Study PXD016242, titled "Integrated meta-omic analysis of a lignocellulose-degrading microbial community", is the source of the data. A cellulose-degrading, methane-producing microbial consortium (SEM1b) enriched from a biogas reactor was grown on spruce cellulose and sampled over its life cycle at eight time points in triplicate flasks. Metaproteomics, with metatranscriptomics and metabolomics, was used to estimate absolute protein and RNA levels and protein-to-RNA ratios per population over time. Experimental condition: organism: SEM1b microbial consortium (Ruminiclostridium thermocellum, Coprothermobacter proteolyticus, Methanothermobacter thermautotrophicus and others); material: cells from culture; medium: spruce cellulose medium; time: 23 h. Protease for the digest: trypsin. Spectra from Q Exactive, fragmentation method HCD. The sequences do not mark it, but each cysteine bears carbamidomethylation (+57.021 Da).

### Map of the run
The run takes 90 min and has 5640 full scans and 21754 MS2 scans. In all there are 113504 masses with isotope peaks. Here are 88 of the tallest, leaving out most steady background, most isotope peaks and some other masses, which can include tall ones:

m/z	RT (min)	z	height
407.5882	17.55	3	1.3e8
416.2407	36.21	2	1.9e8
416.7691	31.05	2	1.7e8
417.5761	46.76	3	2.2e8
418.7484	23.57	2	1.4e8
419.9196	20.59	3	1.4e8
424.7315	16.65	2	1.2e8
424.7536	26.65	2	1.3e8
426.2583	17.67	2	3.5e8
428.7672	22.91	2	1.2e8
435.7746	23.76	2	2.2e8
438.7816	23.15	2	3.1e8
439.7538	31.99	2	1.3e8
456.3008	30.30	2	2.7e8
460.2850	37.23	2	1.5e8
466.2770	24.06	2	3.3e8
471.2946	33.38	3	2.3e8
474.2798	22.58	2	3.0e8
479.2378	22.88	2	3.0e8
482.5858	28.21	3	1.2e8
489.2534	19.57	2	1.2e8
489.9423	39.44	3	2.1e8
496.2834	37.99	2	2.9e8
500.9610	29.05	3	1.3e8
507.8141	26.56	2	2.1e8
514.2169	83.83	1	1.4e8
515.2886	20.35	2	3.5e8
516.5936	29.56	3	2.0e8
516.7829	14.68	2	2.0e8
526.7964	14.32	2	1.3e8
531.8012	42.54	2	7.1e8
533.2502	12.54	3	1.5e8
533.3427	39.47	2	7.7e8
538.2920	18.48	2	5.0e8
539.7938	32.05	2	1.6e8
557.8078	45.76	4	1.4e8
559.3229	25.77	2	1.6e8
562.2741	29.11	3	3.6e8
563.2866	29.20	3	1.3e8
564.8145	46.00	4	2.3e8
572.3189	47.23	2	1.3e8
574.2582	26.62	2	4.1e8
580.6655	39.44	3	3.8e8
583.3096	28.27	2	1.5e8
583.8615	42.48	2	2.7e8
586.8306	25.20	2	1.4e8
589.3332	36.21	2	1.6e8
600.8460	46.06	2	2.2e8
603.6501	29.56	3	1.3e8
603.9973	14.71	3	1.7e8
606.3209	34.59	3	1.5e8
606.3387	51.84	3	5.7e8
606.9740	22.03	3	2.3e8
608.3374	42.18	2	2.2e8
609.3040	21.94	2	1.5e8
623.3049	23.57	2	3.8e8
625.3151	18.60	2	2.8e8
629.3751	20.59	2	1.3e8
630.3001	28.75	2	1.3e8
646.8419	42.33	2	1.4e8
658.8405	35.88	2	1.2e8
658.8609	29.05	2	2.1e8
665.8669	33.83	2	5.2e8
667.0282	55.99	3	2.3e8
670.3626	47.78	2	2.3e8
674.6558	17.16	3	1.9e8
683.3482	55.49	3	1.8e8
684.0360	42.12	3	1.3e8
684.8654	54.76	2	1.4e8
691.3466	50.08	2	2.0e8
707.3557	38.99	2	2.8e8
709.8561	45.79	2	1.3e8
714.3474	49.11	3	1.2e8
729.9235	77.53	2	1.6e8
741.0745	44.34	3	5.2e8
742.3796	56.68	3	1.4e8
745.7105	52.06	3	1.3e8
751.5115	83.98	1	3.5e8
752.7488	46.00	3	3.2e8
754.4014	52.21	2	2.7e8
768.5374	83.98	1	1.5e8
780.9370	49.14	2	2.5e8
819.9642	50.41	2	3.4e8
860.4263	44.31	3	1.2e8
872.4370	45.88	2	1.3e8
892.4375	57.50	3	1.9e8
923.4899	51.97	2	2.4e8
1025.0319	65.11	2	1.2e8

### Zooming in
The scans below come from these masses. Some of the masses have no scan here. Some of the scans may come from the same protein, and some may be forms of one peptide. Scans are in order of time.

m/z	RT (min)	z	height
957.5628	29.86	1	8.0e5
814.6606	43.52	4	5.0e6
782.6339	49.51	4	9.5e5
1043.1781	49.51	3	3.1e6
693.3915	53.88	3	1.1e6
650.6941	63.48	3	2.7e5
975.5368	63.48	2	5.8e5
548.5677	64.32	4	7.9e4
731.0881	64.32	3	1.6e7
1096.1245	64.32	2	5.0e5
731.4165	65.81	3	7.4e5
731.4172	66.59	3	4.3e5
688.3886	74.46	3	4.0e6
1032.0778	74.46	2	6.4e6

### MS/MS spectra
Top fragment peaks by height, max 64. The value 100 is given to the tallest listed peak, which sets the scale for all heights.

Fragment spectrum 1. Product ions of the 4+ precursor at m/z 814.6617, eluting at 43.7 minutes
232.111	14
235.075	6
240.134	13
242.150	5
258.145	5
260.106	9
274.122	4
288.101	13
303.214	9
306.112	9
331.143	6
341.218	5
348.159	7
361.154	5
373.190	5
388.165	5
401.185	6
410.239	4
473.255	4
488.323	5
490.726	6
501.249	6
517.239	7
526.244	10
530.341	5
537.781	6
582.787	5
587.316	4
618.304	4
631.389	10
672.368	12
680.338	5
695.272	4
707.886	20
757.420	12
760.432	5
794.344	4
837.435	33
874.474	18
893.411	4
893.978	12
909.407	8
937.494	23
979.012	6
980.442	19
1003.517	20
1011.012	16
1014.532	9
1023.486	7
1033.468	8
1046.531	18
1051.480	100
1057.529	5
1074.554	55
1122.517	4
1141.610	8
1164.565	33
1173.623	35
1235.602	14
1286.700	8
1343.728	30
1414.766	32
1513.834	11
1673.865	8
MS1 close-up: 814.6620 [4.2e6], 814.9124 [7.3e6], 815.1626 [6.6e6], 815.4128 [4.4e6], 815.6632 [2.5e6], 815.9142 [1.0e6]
Peptide candidates:
1. GTVVEGHNDAAIAM(ox)SLCVAGLVAENETNIRK (0.99)
Source protein: 3-phosphoshikimate 1-carboxyvinyltransferase (aroA, A3DGD9, Acetivibrio thermocellus)
Labelled peaks: 232.111 = int. CV-CO | 235.075 = int. M(ox)S | 240.134 = b3-H2O | 242.150 = int. AGL | 258.145 = b3 | 260.106 = int. CV | 274.122 = int. LC | 288.101 = int. AM(ox)S-H2O | 303.214 = y2 | 306.112 = int. AM(ox)S | 331.143 = int. CVA | 341.218 = int. VAGL | 348.159 = int. M(ox)SL | 361.154 = int. SLC | 373.190 = int. LCV | 388.165 = int. CVAG | 490.726 = b10 2+ | 517.239 = b11-H2O 2+ | 526.244 = b11 2+ | 530.341 = y4 | 537.781 = y9 2+ | 582.787 = b12 2+ | 587.316 = y10 2+ | 618.304 = b13 2+ | 631.389 = y5 | 672.368 = y12 2+ | 680.338 = b7 | 707.886 = y13 2+ | 757.420 = y14 2+ | 760.432 = y6 | 837.435 = y15 2+ | 874.474 = y7 | 893.978 = y16 2+ | 909.407 = b9 | 937.494 = y17 2+ | 979.012 = y18-CH4SO 2+ | 980.442 = b10 | 1003.517 = y8 | 1011.012 = y18 2+ | 1014.532 = y19-CH4SO 2+ | 1023.486 = a11 | 1033.468 = b11-H2O | 1046.531 = y19 2+ | 1051.480 = b11 | 1057.529 = y9-NH3 | 1074.554 = y9 | 1164.565 = b12 | 1173.623 = y10 | 1235.602 = b13 | 1286.700 = y11 | 1343.728 = y12 | 1414.766 = y13 | 1513.834 = y14 | 1673.865 = y15

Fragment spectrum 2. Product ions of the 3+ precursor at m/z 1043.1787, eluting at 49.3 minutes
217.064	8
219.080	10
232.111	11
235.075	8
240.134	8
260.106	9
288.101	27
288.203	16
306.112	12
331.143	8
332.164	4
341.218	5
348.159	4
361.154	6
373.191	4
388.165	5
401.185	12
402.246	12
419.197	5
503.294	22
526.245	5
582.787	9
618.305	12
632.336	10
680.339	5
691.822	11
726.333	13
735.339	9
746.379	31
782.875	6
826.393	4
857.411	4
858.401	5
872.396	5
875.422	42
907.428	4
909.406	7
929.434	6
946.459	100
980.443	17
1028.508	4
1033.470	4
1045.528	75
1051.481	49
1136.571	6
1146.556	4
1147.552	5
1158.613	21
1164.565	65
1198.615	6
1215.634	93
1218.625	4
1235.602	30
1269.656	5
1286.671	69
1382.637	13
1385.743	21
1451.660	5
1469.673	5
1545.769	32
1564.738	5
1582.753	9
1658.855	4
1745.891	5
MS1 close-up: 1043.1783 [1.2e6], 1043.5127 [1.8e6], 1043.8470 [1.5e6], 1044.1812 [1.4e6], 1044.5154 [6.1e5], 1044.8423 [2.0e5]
Against scan 1, the neutral mass is about 128.10 Da lighter. Shared peaks include scan 1's b9, b10, b11, b11 2+, b12, b12 2+, b13 and b13 2+. Moved by the same mass: that scan's y4 to 402.246 (y3 here), y5 to 503.294 (y4 here), y6 to 632.336 (y5 here), y7 to 746.379 (y6 here), y8 to 875.422 (y7 here).
Peptide candidates:
1. GTVVEGHNDAAIAM(ox)SLCVAGLVAENETNIR (0.99)
Source protein: 3-phosphoshikimate 1-carboxyvinyltransferase (aroA, A3DGD9, Acetivibrio thermocellus)
Labelled peaks: 217.064 = int. M(ox)S-H2O | 219.080 = int. AM(ox) | 232.111 = int. CV-CO | 235.075 = int. M(ox)S | 240.134 = b3-H2O | 260.106 = int. CV | 288.101 = int. AM(ox)S-H2O | 288.203 = y2 | 306.112 = int. AM(ox)S | 331.143 = int. CVA | 332.164 = int. IAM(ox) | 341.218 = int. VAGL | 348.159 = int. M(ox)SL | 361.154 = int. SLC | 373.191 = int. LCV | 388.165 = int. CVAG | 402.246 = y3 | 419.197 = int. IAM(ox)S | 503.294 = y4 | 526.245 = b11 2+ | 582.787 = b12 2+ | 618.305 = b13 2+ | 632.336 = y5 | 680.339 = b7 | 691.822 = b14 2+ | 726.333 = b15-H2O 2+ | 735.339 = b15 2+ | 746.379 = y6 | 782.875 = b16-H2O 2+ | 857.411 = y7-H2O | 858.401 = y7-NH3 | 875.422 = y7 | 909.406 = b9 | 929.434 = y8-NH3 | 946.459 = y8 | 980.443 = b10 | 1028.508 = y9-NH3 | 1033.470 = b11-H2O | 1045.528 = y9 | 1051.481 = b11 | 1136.571 = a12 | 1146.556 = b12-H2O | 1147.552 = b12-H2O 13C | 1158.613 = y10 | 1164.565 = b12 | 1198.615 = y11-NH3 | 1215.634 = y11 | 1235.602 = b13 | 1286.671 = y12 | 1382.637 = b14 | 1385.743 = y13 | 1451.660 = b15-H2O | 1469.673 = b15 | 1545.769 = y14 | 1564.738 = b16-H2O | 1582.753 = b16 | 1658.855 = y15 | 1745.891 = y16

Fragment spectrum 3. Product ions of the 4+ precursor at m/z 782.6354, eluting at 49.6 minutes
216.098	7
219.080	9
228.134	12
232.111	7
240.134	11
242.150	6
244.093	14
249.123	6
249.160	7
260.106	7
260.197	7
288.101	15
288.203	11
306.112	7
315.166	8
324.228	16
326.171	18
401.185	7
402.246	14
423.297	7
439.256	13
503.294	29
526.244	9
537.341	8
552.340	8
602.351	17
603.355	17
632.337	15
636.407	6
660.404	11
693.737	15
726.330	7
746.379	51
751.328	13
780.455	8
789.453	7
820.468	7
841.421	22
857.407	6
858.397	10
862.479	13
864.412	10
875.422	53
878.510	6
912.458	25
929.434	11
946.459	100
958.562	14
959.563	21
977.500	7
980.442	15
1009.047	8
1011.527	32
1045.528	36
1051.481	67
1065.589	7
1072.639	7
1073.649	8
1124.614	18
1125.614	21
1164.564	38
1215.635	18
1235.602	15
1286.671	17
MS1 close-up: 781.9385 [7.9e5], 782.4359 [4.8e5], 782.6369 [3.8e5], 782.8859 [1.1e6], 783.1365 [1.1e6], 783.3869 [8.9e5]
Same neutral mass as scan 2, in a different charge state and at about the same time. The peaks in common include scan 2's y4, y5, y6, y7, y8, y9, y11 and y12.
Peptide candidates:
1. GTVVEGHNDAAIAM(ox)SLCVAGLVAENETNIR (0.90)
Source protein: 3-phosphoshikimate 1-carboxyvinyltransferase (aroA, A3DGD9, Acetivibrio thermocellus)
Labelled peaks: 216.098 = int. TN | 219.080 = int. AM(ox) | 228.134 = int. NI | 232.111 = int. CV-CO | 240.134 = b3-H2O | 242.150 = int. AGL | 244.093 = int. EN | 260.106 = int. CV | 288.101 = int. AM(ox)S-H2O | 288.203 = y2 | 306.112 = int. AM(ox)S | 402.246 = y3 | 503.294 = y4 | 526.244 = b11 2+ | 632.337 = y5 | 726.330 = b15-H2O 2+ | 746.379 = y6 | 857.407 = y7-H2O | 858.397 = y7-NH3 | 875.422 = y7 | 929.434 = y8-NH3 | 946.459 = y8 | 980.442 = b10 | 1045.528 = y9 | 1051.481 = b11 | 1164.564 = b12 | 1215.635 = y11 | 1235.602 = b13 | 1286.671 = y12

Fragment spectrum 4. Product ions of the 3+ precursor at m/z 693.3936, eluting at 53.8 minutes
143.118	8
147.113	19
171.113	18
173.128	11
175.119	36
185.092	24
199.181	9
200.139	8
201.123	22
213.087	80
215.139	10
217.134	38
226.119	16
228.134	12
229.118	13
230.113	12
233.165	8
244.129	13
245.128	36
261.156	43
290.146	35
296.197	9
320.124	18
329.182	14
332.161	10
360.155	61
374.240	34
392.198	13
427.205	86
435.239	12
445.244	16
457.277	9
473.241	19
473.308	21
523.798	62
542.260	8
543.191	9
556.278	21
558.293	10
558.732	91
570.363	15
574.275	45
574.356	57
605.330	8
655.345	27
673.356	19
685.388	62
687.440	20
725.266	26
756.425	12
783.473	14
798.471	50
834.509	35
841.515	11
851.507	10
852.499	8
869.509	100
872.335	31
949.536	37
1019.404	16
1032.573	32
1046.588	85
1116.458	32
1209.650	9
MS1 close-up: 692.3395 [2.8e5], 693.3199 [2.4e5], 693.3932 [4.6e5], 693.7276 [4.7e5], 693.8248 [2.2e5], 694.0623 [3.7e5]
Peptide candidates:
1. KTQVLDIAYPDFITVLNK (0.99)
Source protein: 3-phosphoshikimate 1-carboxyvinyltransferase (aroA, A3DGD9, Acetivibrio thermocellus)
Labelled peaks: 147.113 = y1 | 173.128 = int. TV-CO | 185.092 = int. PD-CO | 200.139 = int. QV-CO | 201.123 = int. TV | 213.087 = int. PD | 215.139 = int. IT | 228.134 = int. QV | 229.118 = int. LD | 230.113 = int. TQ | 244.129 = y2-NH3 | 261.156 = y2 | 329.182 = int. TQV | 332.161 = int. AYP | 360.155 = int. PDF | 374.240 = y3 | 445.244 = int. IAYP | 457.277 = b4 | 473.241 = int. PDFI | 473.308 = y4 | 523.798 = y9 2+ | 570.363 = b5 | 574.356 = y5 | 605.330 = y10 2+ | 673.356 = int. PDFITV | 685.388 = b6 | 687.440 = y6 | 798.471 = b7 | 834.509 = y7 | 841.515 = a8 | 851.507 = b8-H2O | 869.509 = b8 | 949.536 = y8 | 1032.573 = b9 | 1046.588 = y9 | 1209.650 = y10

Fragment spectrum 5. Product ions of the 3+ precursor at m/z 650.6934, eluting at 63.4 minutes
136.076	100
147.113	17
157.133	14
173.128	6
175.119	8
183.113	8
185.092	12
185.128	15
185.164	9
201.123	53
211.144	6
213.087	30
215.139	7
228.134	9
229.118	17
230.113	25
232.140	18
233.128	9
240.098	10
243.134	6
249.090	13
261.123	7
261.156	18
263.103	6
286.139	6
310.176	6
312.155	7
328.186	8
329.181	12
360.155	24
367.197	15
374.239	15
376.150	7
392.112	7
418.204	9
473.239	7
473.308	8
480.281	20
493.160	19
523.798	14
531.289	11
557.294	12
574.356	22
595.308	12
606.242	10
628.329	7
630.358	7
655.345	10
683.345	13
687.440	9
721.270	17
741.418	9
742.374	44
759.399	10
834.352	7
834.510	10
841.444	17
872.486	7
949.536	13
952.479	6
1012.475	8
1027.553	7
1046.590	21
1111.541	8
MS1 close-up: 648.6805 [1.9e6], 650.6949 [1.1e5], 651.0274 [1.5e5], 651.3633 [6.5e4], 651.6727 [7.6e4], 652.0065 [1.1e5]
Compared with scan 4, the neutral mass is about 128.10 Da lighter. Recurring here: that scan's y3, y4, y5, y6, y7, y8, y9 and y9 2+. Shifted by that mass: that scan's b4 to 329.181 (b3 here), b6 to 557.294 (b5 here), b8 to 741.418 (b7 here).
Peptide candidates:
1. TQVLDIAYPDFITVLNK (0.99)
Source protein: 3-phosphoshikimate 1-carboxyvinyltransferase (aroA, A3DGD9, Acetivibrio thermocellus)
Labelled peaks: 136.076 = Imm-Y | 147.113 = y1 | 213.087 = b2-NH3 | 230.113 = b2 | 261.156 = y2 | 312.155 = b3-NH3 | 328.186 = int. VLD | 329.181 = b3 | 360.155 = int. PDF | 374.239 = y3 | 376.150 = int. YPD | 473.239 = int. PDFI | 473.308 = y4 | 523.798 = y9 2+ | 557.294 = b5 | 574.356 = y5 | 687.440 = y6 | 741.418 = b7 | 834.510 = y7 | 949.536 = y8 | 1046.590 = y9

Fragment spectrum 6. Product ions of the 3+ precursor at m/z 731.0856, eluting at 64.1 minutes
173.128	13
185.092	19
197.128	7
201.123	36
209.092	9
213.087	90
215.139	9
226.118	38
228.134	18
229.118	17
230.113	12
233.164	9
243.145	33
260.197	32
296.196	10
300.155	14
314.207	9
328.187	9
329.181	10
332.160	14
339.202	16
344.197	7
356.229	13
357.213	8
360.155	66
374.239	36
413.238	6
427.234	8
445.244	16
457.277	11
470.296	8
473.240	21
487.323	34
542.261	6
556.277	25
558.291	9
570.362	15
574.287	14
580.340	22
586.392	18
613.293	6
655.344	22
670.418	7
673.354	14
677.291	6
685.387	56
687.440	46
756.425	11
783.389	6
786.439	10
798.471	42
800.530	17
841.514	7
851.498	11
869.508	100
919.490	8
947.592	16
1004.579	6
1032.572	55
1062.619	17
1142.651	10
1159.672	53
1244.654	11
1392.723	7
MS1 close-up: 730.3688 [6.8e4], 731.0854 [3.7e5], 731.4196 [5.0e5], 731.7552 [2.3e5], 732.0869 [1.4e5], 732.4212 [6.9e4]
Against scan 4, the neutral mass is about 113.08 Da heavier. Recurring here: scan 4's b4, b5, b6, b7, b8 and b9. Shifted by that mass: that scan's y1 to 260.197 (y2 here), y2 to 374.239 (y3 here), y3 to 487.323 (y4 here), y4 to 586.392 (y5 here), y5 to 687.440 (y6 here).
Peptide candidates:
1. KTQVLDIAYPDFITVLNKL (0.99)
Source protein: 3-phosphoshikimate 1-carboxyvinyltransferase (aroA, A3DGD9, Acetivibrio thermocellus)
Labelled peaks: 173.128 = int. TV-CO | 185.092 = int. PD-CO | 197.128 = int. IT-H2O | 201.123 = int. TV | 213.087 = int. PD | 215.139 = int. IT | 228.134 = int. QV | 229.118 = int. LD | 230.113 = int. TQ | 243.145 = int. NK | 260.197 = y2 | 296.196 = int. ITV-H2O | 300.155 = int. DIA | 314.207 = int. ITV | 328.187 = int. VLD | 329.181 = int. TQV | 332.160 = int. AYP | 356.229 = y3-H2O | 357.213 = y3-NH3 | 360.155 = int. PDF | 374.239 = y3 | 413.238 = int. LDIA | 445.244 = int. IAYP | 457.277 = b4 | 470.296 = y4-NH3 | 473.240 = int. PDFI | 487.323 = y4 | 570.362 = b5 | 574.287 = int. PDFIT | 580.340 = y10 2+ | 586.392 = y5 | 670.418 = y6-NH3 | 673.354 = int. PDFITV | 685.387 = b6 | 687.440 = y6 | 798.471 = b7 | 800.530 = y7 | 841.514 = a8 | 851.498 = b8-H2O | 869.508 = b8 | 947.592 = y8 | 1004.579 = a9 | 1032.572 = b9 | 1062.619 = y9 | 1142.651 = y10-NH3 | 1159.672 = y10 | 1244.654 = b11

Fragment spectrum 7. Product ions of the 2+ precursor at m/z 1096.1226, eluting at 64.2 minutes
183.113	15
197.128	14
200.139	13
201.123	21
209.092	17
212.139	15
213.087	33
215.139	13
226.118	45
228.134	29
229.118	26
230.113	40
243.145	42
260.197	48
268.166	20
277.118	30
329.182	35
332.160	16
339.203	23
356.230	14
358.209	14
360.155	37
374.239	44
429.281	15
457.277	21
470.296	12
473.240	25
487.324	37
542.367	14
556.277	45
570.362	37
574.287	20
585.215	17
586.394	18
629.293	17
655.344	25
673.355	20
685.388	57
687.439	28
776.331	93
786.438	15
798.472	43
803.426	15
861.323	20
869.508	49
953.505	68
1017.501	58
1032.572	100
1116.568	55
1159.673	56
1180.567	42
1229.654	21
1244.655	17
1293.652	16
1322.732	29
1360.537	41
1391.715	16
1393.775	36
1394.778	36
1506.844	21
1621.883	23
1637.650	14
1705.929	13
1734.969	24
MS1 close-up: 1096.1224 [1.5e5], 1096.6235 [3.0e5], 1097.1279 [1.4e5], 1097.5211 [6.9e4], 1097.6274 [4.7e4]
The same neutral mass as scan 6, in a different charge state and at about the same time. The peaks in common include that scan's b9, b11, y2, y3, y4, y5, y6 and y10.
Peptide candidates:
1. KTQVLDIAYPDFITVLNKL (0.99)
Source protein: 3-phosphoshikimate 1-carboxyvinyltransferase (aroA, A3DGD9, Acetivibrio thermocellus)
Labelled peaks: 212.139 = b2-H2O | 260.197 = y2 | 329.182 = int. TQV | 332.160 = int. AYP | 356.230 = y3-H2O | 358.209 = b3 | 360.155 = int. PDF | 374.239 = y3 | 429.281 = a4 | 457.277 = b4 | 470.296 = y4-NH3 | 473.240 = int. PDFI | 487.324 = y4 | 542.367 = a5 | 570.362 = b5 | 574.287 = int. PDFIT | 586.394 = y5 | 673.355 = int. PDFITV | 685.388 = b6 | 687.439 = y6 | 798.472 = b7 | 803.426 = b14 2+ | 869.508 = b8 | 1032.572 = b9 | 1159.673 = y10 | 1244.655 = b11 | 1322.732 = y11 | 1391.715 = b12 | 1393.775 = y12 | 1394.778 = y12 13C | 1506.844 = y13 | 1621.883 = y14 | 1734.969 = y15

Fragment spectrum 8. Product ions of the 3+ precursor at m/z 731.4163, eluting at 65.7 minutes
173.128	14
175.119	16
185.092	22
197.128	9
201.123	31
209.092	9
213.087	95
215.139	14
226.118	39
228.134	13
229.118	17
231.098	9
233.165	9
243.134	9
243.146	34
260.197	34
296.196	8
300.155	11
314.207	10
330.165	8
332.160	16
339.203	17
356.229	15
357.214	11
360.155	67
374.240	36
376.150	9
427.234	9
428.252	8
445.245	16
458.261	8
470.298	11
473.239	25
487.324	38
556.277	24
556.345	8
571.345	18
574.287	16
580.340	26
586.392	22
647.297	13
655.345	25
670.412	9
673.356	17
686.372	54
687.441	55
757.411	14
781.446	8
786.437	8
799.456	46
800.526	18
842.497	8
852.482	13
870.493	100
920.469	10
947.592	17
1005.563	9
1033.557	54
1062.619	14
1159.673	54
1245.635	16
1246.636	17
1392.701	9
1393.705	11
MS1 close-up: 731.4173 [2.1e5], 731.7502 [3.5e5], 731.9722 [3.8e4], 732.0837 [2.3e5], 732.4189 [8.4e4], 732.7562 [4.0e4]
Compared with scan 6, the neutral mass is about 0.99 Da heavier. Shared peaks include scan 6's y4, y5, y6, y7, y8, y9, y10 and y10 2+. Moved by the same mass: that scan's b4 to 458.261, b5 to 571.345, b6 to 686.372, b7 to 799.456, b8 to 870.493.
Peptide candidates:
1. KTQ(deam)VLDIAYPDFITVLNKL (0.95)
Source protein: 3-phosphoshikimate 1-carboxyvinyltransferase (aroA, A3DGD9, Acetivibrio thermocellus)
Labelled peaks: 173.128 = int. TV-CO | 185.092 = int. PD-CO | 197.128 = int. IT-H2O | 201.123 = int. TV | 213.087 = int. PD | 215.139 = int. IT | 228.134 = int. LN | 229.118 = int. Q(deam)V | 231.098 = int. TQ(deam) | 243.146 = int. NK | 260.197 = y2 | 296.196 = int. ITV-H2O | 300.155 = int. DIA | 314.207 = int. ITV | 330.165 = int. TQ(deam)V | 332.160 = int. AYP | 356.229 = y3-H2O | 357.214 = y3-NH3 | 360.155 = int. PDF | 374.240 = y3 | 376.150 = int. YPD | 427.234 = b8-NH3 2+ | 428.252 = int. TVLN | 445.245 = int. IAYP | 458.261 = b4 | 470.298 = y4-NH3 | 473.239 = int. PDFI | 487.324 = y4 | 571.345 = b5 | 574.287 = int. PDFIT | 580.340 = y10 2+ | 586.392 = y5 | 670.412 = y6-NH3 | 673.356 = int. PDFITV | 686.372 = b6 | 687.441 = y6 | 781.446 = b7-H2O | 799.456 = b7 | 800.526 = y7 | 842.497 = a8 | 852.482 = b8-H2O | 870.493 = b8 | 947.592 = y8 | 1005.563 = a9 | 1033.557 = b9 | 1062.619 = y9 | 1159.673 = y10 | 1245.635 = b11 | 1246.636 = b11 13C | 1392.701 = b12 | 1393.705 = b12 13C

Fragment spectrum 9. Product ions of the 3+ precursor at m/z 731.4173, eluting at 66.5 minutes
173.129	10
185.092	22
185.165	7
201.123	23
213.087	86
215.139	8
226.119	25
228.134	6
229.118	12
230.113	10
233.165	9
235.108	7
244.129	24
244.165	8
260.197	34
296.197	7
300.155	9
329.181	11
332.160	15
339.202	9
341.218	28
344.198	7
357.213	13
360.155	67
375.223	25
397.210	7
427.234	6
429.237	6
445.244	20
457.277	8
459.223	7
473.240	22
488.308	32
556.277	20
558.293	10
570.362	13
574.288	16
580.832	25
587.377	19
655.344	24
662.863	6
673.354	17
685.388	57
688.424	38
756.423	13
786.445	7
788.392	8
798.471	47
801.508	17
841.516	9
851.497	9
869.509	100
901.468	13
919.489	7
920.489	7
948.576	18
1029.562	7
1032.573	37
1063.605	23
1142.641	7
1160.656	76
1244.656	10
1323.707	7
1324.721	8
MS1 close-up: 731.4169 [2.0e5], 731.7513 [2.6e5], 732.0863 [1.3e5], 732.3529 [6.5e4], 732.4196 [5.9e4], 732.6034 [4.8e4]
Against scan 6, the neutral mass is about 1.00 Da heavier. Recurring here: scan 6's b4, b5, b6, b7, b8, b9, b11 and y2. Moved by the same mass: scan 6's y4 to 488.308, y5 to 587.377, y6 to 688.424, y7 to 801.508, y8 to 948.576.
Peptide candidates:
1. KTQVLDIAYPDFITVLN(deam)KL (0.99)
Source protein: 3-phosphoshikimate 1-carboxyvinyltransferase (aroA, A3DGD9, Acetivibrio thermocellus)
Labelled peaks: 173.129 = int. TV-CO | 185.092 = int. PD-CO | 201.123 = int. TV | 213.087 = int. PD | 215.139 = int. IT | 228.134 = int. QV | 229.118 = int. LD | 230.113 = int. TQ | 235.108 = int. AY | 244.129 = int. N(deam)K | 260.197 = y2 | 300.155 = int. DIA | 329.181 = int. TQV | 332.160 = int. AYP | 341.218 = int. QVL | 357.213 = y3-H2O | 360.155 = int. PDF | 375.223 = y3 | 429.237 = int. TVLN(deam) | 445.244 = int. IAYP | 457.277 = b4 | 473.240 = int. PDFI | 488.308 = y4 | 570.362 = b5 | 574.288 = int. PDFIT | 580.832 = y10 2+ | 587.377 = y5 | 673.354 = int. PDFITV | 685.388 = b6 | 688.424 = y6 | 798.471 = b7 | 801.508 = y7 | 841.516 = a8 | 851.497 = b8-H2O | 869.509 = b8 | 948.576 = y8 | 1032.573 = b9 | 1063.605 = y9 | 1142.641 = y10-H2O | 1160.656 = y10 | 1244.656 = b11

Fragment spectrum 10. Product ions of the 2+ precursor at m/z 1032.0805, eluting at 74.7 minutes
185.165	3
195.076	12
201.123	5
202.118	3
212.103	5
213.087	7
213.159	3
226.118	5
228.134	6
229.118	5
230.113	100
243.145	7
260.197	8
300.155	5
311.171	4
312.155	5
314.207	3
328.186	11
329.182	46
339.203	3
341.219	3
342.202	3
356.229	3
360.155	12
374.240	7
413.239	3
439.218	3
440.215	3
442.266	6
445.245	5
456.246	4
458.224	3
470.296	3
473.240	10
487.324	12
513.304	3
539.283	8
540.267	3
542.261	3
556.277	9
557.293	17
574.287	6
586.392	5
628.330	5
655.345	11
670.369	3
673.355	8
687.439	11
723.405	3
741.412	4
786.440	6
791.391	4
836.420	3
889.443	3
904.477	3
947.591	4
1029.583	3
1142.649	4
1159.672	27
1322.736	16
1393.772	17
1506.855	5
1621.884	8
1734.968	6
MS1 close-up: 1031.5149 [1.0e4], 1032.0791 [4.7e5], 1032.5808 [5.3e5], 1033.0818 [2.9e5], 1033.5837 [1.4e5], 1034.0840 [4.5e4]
Against scan 5, the neutral mass is about 113.09 Da heavier. Recurring here: that scan's b2, b3, b5 and b7. Moved by the same mass: that scan's y1 to 260.197 (y2 here), y2 to 374.240 (y3 here), y3 to 487.324 (y4 here), y4 to 586.392 (y5 here), y5 to 687.439 (y6 here).
Peptide candidates:
1. TQVLDIAYPDFITVLNKL (0.99)
Source protein: 3-phosphoshikimate 1-carboxyvinyltransferase (aroA, A3DGD9, Acetivibrio thermocellus)
Labelled peaks: 185.165 = int. VL-CO | 201.123 = int. TV | 202.118 = a2 | 212.103 = b2-H2O | 213.087 = b2-NH3 | 213.159 = int. VL | 228.134 = int. QV | 229.118 = int. LD | 230.113 = b2 | 243.145 = int. NK | 260.197 = y2 | 300.155 = int. DIA | 311.171 = b3-H2O | 312.155 = b3-NH3 | 314.207 = int. ITV | 328.186 = int. VLD | 329.182 = b3 | 341.219 = int. QVL | 342.202 = int. LDI | 356.229 = y3-H2O | 360.155 = int. PDF | 374.240 = y3 | 413.239 = int. LDIA | 442.266 = b4 | 445.245 = int. IAYP | 456.246 = int. QVLD | 470.296 = y4-NH3 | 473.240 = int. PDFI | 487.324 = y4 | 539.283 = b5-H2O | 540.267 = b5-NH3 | 557.293 = b5 | 574.287 = int. PDFIT | 586.392 = y5 | 673.355 = int. PDFITV | 687.439 = y6 | 723.405 = b7-H2O | 741.412 = b7 | 904.477 = b8 | 947.591 = y8 | 1142.649 = y10-NH3 | 1159.672 = y10 | 1322.736 = y11 | 1393.772 = y12 | 1506.855 = y13 | 1621.884 = y14 | 1734.968 = y15

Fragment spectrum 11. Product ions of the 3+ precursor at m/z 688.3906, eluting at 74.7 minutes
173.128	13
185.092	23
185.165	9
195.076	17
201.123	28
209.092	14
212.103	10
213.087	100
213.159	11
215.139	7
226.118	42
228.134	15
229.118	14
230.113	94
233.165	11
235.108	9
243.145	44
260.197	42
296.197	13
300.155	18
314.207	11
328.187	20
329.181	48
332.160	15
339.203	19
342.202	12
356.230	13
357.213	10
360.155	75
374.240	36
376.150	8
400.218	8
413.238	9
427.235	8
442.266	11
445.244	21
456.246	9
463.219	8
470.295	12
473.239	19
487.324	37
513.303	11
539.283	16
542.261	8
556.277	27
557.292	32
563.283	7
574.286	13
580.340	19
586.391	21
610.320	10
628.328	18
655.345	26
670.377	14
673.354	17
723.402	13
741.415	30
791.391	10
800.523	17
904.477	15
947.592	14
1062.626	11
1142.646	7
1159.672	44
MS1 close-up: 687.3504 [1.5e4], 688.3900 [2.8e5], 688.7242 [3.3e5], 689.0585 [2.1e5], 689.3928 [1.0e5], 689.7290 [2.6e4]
Same neutral mass as scan 10, at another charge and at about the same time. Shared peaks include scan 10's b7, b8, y2, y3, y4, y5, y8 and y10.
Peptide candidates:
1. TQVLDIAYPDFITVLNKL (0.99)
Source protein: 3-phosphoshikimate 1-carboxyvinyltransferase (aroA, A3DGD9, Acetivibrio thermocellus)
Labelled peaks: 173.128 = int. TV-CO | 185.165 = int. VL-CO | 201.123 = int. TV | 212.103 = b2-H2O | 213.087 = b2-NH3 | 213.159 = int. VL | 215.139 = int. IT | 228.134 = int. QV | 229.118 = int. LD | 230.113 = b2 | 235.108 = int. AY | 243.145 = int. NK | 260.197 = y2 | 296.197 = int. ITV-H2O | 300.155 = int. DIA | 314.207 = int. ITV | 328.187 = int. VLD | 329.181 = b3 | 332.160 = int. AYP | 342.202 = int. LDI | 356.230 = y3-H2O | 357.213 = y3-NH3 | 360.155 = int. PDF | 374.240 = y3 | 376.150 = int. YPD | 413.238 = int. LDIA | 442.266 = b4 | 445.244 = int. IAYP | 456.246 = int. QVLD | 463.219 = int. DIAY | 470.295 = y4-NH3 | 473.239 = int. PDFI | 487.324 = y4 | 539.283 = b5-H2O | 557.292 = b5 | 574.286 = int. PDFIT | 580.340 = y10 2+ | 586.391 = y5 | 670.377 = b6 | 673.354 = int. PDFITV | 723.402 = b7-H2O | 741.415 = b7 | 800.523 = y7 | 904.477 = b8 | 947.592 = y8 | 1062.626 = y9 | 1142.646 = y10-NH3 | 1159.672 = y10

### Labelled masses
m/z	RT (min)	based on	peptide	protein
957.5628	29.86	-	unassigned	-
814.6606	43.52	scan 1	GTVVEGHNDAAIAM(ox)SLCVAGLVAENETNIRK	aroA
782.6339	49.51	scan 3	GTVVEGHNDAAIAM(ox)SLCVAGLVAENETNIR	aroA
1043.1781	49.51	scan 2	GTVVEGHNDAAIAM(ox)SLCVAGLVAENETNIR	aroA
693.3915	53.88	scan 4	KTQVLDIAYPDFITVLNK	aroA
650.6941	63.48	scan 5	TQVLDIAYPDFITVLNK	aroA
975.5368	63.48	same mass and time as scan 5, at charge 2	TQVLDIAYPDFITVLNK	aroA
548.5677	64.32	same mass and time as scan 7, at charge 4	KTQVLDIAYPDFITVLNKL	aroA
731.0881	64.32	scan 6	KTQVLDIAYPDFITVLNKL	aroA
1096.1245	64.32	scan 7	KTQVLDIAYPDFITVLNKL	aroA
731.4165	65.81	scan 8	KTQ(deam)VLDIAYPDFITVLNKL	aroA
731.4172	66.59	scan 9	KTQVLDIAYPDFITVLN(deam)KL	aroA
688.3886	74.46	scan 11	TQVLDIAYPDFITVLNKL	aroA
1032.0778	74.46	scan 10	TQVLDIAYPDFITVLNKL	aroA

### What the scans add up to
- Scans 1, 2, 3, 4, 5, 6, 7, 8, 9, 10 and 11: 6 peptides of 3-phosphoshikimate 1-carboxyvinyltransferase (aroA, A3DGD9, Acetivibrio thermocellus). These scans cover residues 375-423 of its 423 residues.